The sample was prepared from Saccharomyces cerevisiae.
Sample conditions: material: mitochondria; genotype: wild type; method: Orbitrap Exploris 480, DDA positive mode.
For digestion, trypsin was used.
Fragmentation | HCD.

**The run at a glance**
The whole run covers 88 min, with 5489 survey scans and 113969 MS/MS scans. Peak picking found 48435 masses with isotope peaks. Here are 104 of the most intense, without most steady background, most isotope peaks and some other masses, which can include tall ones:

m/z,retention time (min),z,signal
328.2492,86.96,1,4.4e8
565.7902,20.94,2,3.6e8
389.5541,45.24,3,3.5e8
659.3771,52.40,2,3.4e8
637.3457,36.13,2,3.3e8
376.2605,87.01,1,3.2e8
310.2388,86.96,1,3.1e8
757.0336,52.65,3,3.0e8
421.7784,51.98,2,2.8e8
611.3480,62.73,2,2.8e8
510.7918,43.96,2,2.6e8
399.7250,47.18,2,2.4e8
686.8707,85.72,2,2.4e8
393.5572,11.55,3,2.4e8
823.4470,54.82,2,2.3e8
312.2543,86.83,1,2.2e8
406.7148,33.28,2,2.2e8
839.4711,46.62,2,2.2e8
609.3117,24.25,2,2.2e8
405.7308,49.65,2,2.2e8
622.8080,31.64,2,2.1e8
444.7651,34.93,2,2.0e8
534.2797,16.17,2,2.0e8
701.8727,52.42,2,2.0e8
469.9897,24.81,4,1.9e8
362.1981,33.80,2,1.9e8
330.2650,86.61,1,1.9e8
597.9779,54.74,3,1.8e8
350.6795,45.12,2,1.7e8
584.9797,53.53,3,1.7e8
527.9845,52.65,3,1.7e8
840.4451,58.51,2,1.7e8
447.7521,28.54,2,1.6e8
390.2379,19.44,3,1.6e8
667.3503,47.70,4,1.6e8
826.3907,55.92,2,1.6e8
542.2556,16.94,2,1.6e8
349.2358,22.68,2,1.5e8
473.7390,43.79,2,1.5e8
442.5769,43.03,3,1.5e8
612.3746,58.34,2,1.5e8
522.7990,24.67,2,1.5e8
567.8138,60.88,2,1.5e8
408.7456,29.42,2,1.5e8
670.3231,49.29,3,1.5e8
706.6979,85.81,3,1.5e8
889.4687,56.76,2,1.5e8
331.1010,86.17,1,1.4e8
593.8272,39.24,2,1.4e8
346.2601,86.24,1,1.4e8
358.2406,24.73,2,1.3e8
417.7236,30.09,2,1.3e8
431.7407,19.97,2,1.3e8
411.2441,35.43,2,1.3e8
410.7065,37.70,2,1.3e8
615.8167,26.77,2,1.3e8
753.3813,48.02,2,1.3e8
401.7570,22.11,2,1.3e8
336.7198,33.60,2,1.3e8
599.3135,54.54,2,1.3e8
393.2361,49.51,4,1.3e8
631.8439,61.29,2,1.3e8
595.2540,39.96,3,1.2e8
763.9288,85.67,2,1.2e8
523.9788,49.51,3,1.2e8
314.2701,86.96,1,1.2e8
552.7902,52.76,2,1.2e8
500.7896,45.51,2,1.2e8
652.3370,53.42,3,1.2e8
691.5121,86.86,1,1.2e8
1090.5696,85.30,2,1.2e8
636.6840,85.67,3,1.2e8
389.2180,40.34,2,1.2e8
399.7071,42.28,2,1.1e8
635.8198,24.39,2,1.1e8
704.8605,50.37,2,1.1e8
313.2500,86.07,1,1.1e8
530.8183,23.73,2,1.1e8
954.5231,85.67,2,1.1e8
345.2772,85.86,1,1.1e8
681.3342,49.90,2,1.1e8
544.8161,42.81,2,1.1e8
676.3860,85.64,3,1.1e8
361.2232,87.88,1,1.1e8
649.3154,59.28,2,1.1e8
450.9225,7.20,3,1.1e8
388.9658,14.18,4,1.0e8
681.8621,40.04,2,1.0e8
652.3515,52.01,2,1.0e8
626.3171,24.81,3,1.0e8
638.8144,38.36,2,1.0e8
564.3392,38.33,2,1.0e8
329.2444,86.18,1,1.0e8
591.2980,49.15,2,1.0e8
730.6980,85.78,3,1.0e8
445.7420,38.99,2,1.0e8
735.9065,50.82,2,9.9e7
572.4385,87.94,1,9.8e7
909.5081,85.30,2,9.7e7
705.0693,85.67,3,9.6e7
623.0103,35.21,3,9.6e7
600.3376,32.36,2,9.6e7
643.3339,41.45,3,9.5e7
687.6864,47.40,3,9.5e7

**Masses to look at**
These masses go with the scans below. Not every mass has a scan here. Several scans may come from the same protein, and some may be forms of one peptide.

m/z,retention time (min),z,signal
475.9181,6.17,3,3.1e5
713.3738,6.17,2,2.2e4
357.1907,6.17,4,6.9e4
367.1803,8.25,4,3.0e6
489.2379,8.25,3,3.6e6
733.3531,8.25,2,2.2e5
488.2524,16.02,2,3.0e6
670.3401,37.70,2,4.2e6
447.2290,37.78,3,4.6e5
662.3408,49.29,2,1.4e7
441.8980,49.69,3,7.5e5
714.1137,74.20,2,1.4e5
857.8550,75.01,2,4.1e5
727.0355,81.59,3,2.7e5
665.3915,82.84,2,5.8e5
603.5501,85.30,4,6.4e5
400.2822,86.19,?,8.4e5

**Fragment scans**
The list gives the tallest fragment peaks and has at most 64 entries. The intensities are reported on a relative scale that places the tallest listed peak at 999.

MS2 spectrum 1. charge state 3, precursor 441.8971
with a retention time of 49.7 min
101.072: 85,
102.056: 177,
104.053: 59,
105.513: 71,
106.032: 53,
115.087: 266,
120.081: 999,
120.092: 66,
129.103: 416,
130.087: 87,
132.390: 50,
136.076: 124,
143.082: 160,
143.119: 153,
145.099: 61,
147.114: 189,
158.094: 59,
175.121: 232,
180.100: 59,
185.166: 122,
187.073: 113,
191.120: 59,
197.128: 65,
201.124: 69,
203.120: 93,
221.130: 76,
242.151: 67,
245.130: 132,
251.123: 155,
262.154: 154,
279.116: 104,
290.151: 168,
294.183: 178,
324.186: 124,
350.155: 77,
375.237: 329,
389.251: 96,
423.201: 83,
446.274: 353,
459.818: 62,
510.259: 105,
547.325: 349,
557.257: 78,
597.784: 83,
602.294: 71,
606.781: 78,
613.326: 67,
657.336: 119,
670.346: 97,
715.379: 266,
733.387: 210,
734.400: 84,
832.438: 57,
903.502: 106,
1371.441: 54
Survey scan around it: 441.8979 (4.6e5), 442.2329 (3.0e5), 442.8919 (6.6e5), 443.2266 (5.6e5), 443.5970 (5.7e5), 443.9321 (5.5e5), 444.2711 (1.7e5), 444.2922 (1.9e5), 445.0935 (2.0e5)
Putative peptide: AAFMAVGETALSR
ID confidence: 99%
Peaks accounted for: 120.081 -> F immonium, 446.274 -> y4, 547.325 -> y5, 375.237 -> y3, 715.379 -> y7-H2O, 115.087 -> a2, 175.121 -> y1, 733.387 -> y7, 102.056 -> E immonium, 290.151 -> b3, 143.082 -> b2, 251.123 -> int FM-CO, 262.154 -> y2, 245.130 -> y2-NH3, 187.073 -> int GE, 903.502 -> y9, 279.116 -> int FM, 350.155 -> int AFM, 201.124 -> int LS, 104.053 -> M immonium, 158.094 -> y1-NH3

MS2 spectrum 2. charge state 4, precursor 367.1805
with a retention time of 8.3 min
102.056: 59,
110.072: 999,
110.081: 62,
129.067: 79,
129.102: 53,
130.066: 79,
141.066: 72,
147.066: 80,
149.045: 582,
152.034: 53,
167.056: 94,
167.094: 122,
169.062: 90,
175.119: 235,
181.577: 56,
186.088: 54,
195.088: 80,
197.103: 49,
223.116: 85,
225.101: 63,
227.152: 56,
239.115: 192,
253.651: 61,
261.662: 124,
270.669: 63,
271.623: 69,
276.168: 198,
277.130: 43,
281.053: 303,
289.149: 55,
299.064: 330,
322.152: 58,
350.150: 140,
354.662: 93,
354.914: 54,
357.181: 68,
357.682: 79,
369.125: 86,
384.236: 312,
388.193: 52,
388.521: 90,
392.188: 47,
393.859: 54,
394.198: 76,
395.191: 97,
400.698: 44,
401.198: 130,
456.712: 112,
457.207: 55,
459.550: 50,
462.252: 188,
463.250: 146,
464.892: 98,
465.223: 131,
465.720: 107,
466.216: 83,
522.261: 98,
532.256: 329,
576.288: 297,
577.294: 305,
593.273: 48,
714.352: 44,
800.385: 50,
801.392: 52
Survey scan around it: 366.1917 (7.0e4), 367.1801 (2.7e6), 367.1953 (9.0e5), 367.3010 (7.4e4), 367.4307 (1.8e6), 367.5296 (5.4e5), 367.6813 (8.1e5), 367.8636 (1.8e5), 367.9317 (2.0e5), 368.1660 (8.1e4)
Putative peptide: GQTHIESHNWTR
ID confidence: 99%
Peaks accounted for: 110.072 -> H immonium, 576.288 -> y4, 175.119 -> y1, 276.168 -> y2, 462.252 -> y3, 465.223 -> y7^2, 456.712 -> y7-NH3^2, 169.062 -> b2-NH3, 223.116 -> y3-NH3^2, 357.181 -> y5^2, 102.056 -> E immonium, 186.088 -> b2, 393.859 -> y9^3, 800.385 -> y6, 392.188 -> y6-NH3^2, 400.698 -> y6^2

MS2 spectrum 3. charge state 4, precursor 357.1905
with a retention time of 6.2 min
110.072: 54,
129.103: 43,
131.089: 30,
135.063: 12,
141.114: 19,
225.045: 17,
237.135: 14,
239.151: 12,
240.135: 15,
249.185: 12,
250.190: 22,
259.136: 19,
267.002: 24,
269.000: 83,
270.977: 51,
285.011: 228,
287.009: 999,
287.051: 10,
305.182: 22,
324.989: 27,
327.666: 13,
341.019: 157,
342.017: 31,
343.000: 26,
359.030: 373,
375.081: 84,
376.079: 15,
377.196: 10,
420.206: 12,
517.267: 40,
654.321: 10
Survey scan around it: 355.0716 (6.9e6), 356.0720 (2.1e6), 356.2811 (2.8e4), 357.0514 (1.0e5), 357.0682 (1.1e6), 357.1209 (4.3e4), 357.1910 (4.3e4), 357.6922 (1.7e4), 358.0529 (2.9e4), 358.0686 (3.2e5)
Putative peptide: KQLDSTVHPDTGK
ID confidence: 90%
Peaks accounted for: 110.072 -> H immonium, 129.103 -> y1-H2O, 517.267 -> y5, 305.182 -> y3, 259.136 -> y5^2, 240.135 -> b2-NH3, 327.666 -> y6^2, 420.206 -> y4, 239.151 -> b2-H2O, 377.196 -> y7^2, 654.321 -> y6

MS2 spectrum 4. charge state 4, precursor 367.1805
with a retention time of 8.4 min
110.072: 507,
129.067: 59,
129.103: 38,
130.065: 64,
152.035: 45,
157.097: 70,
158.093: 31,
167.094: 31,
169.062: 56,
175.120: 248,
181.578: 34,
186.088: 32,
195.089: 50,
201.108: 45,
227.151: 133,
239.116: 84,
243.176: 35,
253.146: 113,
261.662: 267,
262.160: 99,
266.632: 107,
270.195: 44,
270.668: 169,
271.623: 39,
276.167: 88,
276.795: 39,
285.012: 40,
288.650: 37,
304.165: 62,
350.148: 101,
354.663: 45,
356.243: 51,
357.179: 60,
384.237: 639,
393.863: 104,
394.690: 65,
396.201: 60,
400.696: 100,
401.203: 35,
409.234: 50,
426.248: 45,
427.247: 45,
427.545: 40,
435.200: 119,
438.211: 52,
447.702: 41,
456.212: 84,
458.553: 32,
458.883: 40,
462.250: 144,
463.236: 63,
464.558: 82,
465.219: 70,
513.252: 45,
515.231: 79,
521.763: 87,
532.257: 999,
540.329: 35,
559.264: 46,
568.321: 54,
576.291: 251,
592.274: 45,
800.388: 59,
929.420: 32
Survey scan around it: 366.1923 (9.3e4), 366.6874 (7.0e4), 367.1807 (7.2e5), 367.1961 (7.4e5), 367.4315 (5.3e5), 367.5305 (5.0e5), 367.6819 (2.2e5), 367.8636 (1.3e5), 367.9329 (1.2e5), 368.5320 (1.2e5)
Same precursor as scan 2 and at about the same time. Recurring here: that scan's y2, y3, y4, y5^2, y6, y6^2, y7^2 and y9^3.
Putative peptide: GQTHIESHNWTR
ID confidence: 99%
Peaks accounted for: 110.072 -> H immonium, 576.291 -> y4, 175.120 -> y1, 462.250 -> y3, 393.863 -> y9^3, 400.696 -> y6^2, 276.167 -> y2, 521.763 -> y8^2, 456.212 -> y7-H2O^2, 465.219 -> y7^2, 357.179 -> y5^2, 800.388 -> y6, 169.062 -> b2-NH3, 559.264 -> y4-NH3, 513.252 -> y8-NH3^2, 427.545 -> y10^3, 288.650 -> y4^2, 929.420 -> y7, 186.088 -> b2, 158.093 -> a2

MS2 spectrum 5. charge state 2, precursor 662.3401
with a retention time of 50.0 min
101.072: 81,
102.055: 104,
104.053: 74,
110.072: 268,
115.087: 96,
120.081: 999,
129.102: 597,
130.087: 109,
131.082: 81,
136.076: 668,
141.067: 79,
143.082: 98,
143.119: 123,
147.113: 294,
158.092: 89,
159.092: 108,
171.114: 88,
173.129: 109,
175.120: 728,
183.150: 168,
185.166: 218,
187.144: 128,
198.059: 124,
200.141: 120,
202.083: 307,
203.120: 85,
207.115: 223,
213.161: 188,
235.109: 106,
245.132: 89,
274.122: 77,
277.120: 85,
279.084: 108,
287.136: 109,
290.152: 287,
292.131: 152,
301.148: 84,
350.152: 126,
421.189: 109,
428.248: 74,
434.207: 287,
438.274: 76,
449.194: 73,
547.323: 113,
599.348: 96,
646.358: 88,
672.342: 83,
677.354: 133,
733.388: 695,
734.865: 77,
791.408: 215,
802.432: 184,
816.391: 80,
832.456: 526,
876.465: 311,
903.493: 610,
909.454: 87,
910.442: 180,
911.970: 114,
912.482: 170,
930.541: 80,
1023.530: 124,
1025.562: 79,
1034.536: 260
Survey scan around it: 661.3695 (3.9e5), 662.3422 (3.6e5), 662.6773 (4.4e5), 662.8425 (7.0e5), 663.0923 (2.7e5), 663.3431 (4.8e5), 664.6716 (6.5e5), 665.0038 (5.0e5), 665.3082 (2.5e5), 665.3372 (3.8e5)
The same neutral mass as scan 1, in a different charge state and at about the same time. Recurring here: scan 1's b2, b3, y1, y5, y7 and y9.
Putative peptide: AAFMAVGETALSR
ID confidence: 99%
Peaks accounted for: 120.081 -> F immonium, 175.120 -> y1, 733.388 -> y7, 903.493 -> y9, 832.456 -> y8, 290.152 -> b3, 1034.536 -> y10, 350.152 -> int AFM, 547.323 -> y5, 421.189 -> b4, 102.055 -> E immonium, 143.082 -> b2, 115.087 -> a2, 158.092 -> y1-NH3, 104.053 -> M immonium

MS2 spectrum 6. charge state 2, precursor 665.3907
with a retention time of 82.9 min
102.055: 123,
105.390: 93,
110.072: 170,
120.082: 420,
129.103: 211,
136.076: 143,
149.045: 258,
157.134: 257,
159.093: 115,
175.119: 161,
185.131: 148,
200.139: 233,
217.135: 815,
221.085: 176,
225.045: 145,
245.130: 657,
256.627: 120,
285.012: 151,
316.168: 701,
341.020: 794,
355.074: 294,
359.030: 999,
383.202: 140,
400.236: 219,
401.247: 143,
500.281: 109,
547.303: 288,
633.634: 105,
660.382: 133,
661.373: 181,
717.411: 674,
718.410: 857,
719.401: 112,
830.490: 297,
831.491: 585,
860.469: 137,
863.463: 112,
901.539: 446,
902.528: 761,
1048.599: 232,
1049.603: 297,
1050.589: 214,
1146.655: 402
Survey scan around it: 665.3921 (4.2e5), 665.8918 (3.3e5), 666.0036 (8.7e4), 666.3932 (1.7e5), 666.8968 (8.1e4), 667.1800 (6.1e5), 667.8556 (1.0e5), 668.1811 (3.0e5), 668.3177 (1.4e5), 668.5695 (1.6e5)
Putative peptide: ALPFALGIFPQR
ID confidence: 99%
Peaks accounted for: 316.168 -> int PFA, 717.411 -> y6, 901.539 -> y8, 120.082 -> F immonium, 830.490 -> y7, 1049.603 -> y9+i, 547.303 -> y4, 157.134 -> a2, 1048.599 -> y9, 400.236 -> y3, 175.119 -> y1, 185.131 -> b2, 383.202 -> y3-NH3, 660.382 -> y5, 500.281 -> b5

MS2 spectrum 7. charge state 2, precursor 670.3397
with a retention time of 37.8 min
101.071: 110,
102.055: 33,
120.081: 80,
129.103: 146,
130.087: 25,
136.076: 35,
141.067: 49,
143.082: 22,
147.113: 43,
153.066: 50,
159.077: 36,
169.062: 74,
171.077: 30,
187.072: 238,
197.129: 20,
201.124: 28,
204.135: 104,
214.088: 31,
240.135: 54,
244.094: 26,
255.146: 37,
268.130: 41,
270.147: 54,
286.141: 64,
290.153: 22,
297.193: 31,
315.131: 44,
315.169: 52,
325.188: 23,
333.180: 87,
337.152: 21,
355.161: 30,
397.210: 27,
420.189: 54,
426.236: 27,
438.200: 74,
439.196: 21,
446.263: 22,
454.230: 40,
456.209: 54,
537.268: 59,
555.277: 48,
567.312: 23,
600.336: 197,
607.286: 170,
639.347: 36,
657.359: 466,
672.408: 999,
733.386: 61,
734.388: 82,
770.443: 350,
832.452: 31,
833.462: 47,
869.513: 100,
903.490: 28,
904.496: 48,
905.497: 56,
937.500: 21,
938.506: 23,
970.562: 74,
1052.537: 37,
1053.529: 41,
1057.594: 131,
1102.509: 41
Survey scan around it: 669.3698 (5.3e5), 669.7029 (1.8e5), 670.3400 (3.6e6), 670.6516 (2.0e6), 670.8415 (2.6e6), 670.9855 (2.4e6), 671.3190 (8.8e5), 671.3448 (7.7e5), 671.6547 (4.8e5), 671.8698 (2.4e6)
Relative to scan 1, this peptide measures about 16.00 Da heavier. Recurring here: that scan's b2, b3, y4, y7 and y9.
Putative peptide: AAFM[Oxidation]AVGETALSR
ID confidence: 90%
Peaks accounted for: 607.286 -> b6, 120.081 -> F immonium, 733.386 -> y7, 102.055 -> E immonium, 832.452 -> y8, 903.490 -> y9, 143.082 -> b2, 446.263 -> y4, 290.153 -> b3

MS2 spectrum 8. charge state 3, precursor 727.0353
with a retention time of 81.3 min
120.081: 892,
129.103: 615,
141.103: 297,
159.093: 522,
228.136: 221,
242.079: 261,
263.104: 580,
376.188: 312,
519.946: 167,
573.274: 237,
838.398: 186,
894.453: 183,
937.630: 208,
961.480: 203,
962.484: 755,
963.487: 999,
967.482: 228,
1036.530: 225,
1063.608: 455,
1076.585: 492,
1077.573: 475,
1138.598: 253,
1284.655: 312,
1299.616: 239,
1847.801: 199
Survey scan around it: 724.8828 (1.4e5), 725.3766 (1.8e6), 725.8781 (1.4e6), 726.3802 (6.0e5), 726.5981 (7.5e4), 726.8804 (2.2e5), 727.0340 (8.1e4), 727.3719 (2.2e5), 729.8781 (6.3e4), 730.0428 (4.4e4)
Putative peptide: DRYNPQLSELYAQPKNDK
ID confidence: 60%
Peaks accounted for: 963.487 -> y8, 129.103 -> y1-H2O, 1076.585 -> y9, 376.188 -> y3, 838.398 -> b14^2

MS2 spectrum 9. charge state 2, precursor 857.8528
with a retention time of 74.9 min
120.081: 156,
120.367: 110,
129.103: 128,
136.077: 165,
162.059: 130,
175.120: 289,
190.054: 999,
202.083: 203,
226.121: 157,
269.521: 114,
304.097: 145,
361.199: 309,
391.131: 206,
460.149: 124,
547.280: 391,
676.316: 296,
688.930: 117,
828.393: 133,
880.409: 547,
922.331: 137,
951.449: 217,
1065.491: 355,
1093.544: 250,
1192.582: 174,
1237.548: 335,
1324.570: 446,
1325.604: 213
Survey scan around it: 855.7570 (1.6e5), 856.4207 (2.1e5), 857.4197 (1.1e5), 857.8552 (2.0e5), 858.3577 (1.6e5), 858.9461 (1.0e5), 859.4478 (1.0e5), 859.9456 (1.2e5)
Putative peptide: [Acetyl]-M[Oxidation]NSSGDNAGFEWWR
ID confidence: 99%
Peaks accounted for: 190.054 -> b1, 880.409 -> y6, 1324.570 -> y11, 547.280 -> y3, 1065.491 -> y8, 1237.548 -> y10, 361.199 -> y2, 676.316 -> y4, 175.120 -> y1, 951.449 -> y7, 391.131 -> b3, 202.083 -> int NS, 120.081 -> F immonium, 304.097 -> b2, 162.059 -> a1, 460.149 -> b4-H2O

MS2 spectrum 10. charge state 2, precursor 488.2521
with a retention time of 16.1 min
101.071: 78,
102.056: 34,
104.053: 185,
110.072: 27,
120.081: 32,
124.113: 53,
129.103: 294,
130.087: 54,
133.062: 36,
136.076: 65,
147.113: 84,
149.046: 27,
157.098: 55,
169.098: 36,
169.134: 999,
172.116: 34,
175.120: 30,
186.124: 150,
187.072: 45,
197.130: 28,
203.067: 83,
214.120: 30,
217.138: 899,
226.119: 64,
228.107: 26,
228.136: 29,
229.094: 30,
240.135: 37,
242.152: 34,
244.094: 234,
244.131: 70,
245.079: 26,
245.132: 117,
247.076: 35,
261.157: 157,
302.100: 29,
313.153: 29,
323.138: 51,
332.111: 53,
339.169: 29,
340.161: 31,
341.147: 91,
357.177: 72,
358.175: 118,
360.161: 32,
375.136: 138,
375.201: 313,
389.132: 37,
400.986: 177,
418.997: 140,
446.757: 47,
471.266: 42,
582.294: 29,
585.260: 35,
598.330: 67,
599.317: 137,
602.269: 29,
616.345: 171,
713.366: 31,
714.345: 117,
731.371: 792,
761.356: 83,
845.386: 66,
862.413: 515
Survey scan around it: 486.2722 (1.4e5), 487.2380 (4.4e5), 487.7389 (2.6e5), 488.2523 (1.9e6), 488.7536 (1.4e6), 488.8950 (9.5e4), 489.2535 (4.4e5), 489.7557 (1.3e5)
Putative peptide: IMDQLNNK
ID confidence: 99%
Peaks accounted for: 217.138 -> a2, 731.371 -> y6, 862.413 -> y7, 375.201 -> y3, 129.103 -> y1-H2O, 244.094 -> int DQ, 104.053 -> M immonium, 616.345 -> y5, 261.157 -> y2, 375.136 -> int MDQ, 599.317 -> y5-NH3, 358.175 -> y3-NH3, 714.345 -> y6-NH3, 245.132 -> b2, 147.113 -> y1, 101.071 -> Q immonium, 357.177 -> int DQL, 244.131 -> y2-NH3, 845.386 -> y7-NH3, 130.087 -> y1-NH3, 247.076 -> int MD, 242.152 -> int QL, 360.161 -> b3, 713.366 -> y6-H2O, 229.094 -> int NN, 228.136 -> int LN

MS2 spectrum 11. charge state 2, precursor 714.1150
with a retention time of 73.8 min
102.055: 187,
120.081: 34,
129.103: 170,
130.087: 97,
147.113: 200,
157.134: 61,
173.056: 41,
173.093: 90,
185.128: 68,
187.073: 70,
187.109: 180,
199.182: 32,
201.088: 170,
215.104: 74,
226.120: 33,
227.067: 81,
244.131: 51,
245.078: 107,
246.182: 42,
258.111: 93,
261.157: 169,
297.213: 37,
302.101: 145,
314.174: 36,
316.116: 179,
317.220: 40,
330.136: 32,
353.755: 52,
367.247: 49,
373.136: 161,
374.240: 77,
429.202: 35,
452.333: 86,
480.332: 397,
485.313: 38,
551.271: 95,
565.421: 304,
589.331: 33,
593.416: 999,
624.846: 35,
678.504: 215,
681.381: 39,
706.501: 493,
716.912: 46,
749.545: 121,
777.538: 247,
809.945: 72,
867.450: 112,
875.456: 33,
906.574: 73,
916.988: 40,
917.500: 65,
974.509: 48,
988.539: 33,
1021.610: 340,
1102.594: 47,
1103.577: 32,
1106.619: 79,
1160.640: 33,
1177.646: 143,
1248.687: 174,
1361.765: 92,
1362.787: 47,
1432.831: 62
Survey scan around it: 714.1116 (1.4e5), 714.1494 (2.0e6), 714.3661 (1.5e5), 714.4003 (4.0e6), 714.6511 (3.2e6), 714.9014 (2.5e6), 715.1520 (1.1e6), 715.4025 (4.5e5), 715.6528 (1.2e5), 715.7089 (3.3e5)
Putative peptide: unassigned

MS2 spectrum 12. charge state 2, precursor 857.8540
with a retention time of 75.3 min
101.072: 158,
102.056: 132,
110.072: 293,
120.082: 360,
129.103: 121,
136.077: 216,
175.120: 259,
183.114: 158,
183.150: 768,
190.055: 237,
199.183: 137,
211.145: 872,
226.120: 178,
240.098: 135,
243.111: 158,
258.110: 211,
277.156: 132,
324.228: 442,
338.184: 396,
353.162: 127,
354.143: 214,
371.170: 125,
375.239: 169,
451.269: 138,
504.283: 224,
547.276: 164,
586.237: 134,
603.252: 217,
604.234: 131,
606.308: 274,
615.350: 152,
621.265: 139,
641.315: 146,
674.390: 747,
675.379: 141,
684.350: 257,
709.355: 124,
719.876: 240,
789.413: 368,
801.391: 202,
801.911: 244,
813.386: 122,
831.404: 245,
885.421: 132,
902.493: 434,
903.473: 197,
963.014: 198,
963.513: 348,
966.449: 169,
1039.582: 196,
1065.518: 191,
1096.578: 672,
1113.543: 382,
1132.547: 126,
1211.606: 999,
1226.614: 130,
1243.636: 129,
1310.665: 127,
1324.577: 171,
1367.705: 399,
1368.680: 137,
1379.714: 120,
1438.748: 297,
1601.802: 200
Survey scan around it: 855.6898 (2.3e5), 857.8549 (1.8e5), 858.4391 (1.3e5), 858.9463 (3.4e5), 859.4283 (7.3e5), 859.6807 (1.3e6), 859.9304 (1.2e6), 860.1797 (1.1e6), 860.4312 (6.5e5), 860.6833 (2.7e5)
The same precursor as scan 9 and at about the same time. Shared peaks include that scan's b1, y1, y3 and y11.
Putative peptide: [Acetyl]-M[Oxidation]NSSGDNAGFEWWR
ID confidence: 90%
Peaks accounted for: 120.082 -> F immonium, 175.120 -> y1, 190.055 -> b1, 1324.577 -> y11, 547.276 -> y3, 240.098 -> b2-CH4SO, 102.056 -> E immonium

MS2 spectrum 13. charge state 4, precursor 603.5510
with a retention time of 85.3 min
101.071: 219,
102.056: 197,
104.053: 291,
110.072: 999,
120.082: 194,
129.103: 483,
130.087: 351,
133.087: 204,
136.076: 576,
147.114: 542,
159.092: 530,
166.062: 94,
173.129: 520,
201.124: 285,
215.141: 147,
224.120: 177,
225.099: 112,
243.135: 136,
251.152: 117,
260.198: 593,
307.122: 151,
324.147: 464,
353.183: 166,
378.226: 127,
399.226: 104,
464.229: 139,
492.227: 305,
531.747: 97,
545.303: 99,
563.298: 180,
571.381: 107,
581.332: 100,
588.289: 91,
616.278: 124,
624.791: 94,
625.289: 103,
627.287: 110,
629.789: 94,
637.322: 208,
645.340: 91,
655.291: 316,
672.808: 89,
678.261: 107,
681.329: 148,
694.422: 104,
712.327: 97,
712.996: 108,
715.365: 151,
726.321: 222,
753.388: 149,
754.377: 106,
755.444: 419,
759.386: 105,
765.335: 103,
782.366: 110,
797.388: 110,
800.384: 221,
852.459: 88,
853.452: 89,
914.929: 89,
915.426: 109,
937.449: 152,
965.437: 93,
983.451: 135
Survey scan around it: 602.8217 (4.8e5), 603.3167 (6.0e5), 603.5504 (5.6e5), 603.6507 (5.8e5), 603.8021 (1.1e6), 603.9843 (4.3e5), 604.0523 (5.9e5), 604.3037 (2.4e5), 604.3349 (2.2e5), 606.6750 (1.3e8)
Putative peptide: WHLEDTLSHELIHYFDDLK
ID confidence: 99%
Peaks accounted for: 110.072 -> H immonium, 260.198 -> y2, 136.076 -> Y immonium, 147.114 -> y1, 159.092 -> W immonium, 173.129 -> int LS-CO, 129.103 -> y1-H2O, 324.147 -> b2, 130.087 -> y1-NH3, 201.124 -> int LS, 800.384 -> y6, 637.322 -> y5, 102.056 -> E immonium, 120.082 -> F immonium, 937.449 -> y7, 715.365 -> y11^2, 681.329 -> b11^2, 215.141 -> int TL, 243.135 -> int LE, 251.152 -> int HL, 225.099 -> int SH, 782.366 -> y6-H2O, 797.388 -> b13-H2O^2, 915.426 -> y15-NH3^2+i, 625.289 -> b10^2+i, 624.791 -> b10^2, 914.929 -> y15-NH3^2

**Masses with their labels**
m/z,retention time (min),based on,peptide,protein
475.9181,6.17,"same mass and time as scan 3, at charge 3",KQLDSTVHPDTGK,FSF1
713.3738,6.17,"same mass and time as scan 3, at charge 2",KQLDSTVHPDTGK,FSF1
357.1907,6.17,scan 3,KQLDSTVHPDTGK,FSF1
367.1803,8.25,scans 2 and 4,GQTHIESHNWTR,GCV1
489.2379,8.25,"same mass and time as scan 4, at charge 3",GQTHIESHNWTR,GCV1
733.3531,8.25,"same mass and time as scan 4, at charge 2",GQTHIESHNWTR,GCV1
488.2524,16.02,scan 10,IMDQLNNK,GCV1
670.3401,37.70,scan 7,AAFM[Oxidation]AVGETALSR,FSF1
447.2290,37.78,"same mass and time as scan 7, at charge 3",AAFM[Oxidation]AVGETALSR,FSF1
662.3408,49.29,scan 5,AAFMAVGETALSR,FSF1
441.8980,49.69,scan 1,AAFMAVGETALSR,FSF1
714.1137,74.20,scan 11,no label,-
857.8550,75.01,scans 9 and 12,[Acetyl]-M[Oxidation]NSSGDNAGFEWWR,ATP23
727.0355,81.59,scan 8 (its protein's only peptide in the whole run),DRYNPQLSELYAQPKNDK (uncertain),"TAP42, if the peptide is right (rests on one peptide)"
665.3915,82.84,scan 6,ALPFALGIFPQR,FSF1
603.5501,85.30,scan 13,WHLEDTLSHELIHYFDDLK,ATP23
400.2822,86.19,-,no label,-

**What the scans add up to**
- Scans 1, 3, 5, 6 and 7: 3 peptides of Sideroflexin FSF1 (FSF1, Q12029). These scans cover residues 71-83, 226-238 and 284-295 of its 327 residues.
- Scans 2, 4 and 10: 2 peptides of Aminomethyltransferase, mitochondrial (GCV1, P48015). These scans cover residues 46-57 and 301-308 of its 400 residues.
- Scans 9, 12 and 13: 2 peptides of Mitochondrial inner membrane protease ATP23 (ATP23, P53722). These scans cover residues 1-14 and 116-134 of its 227 residues.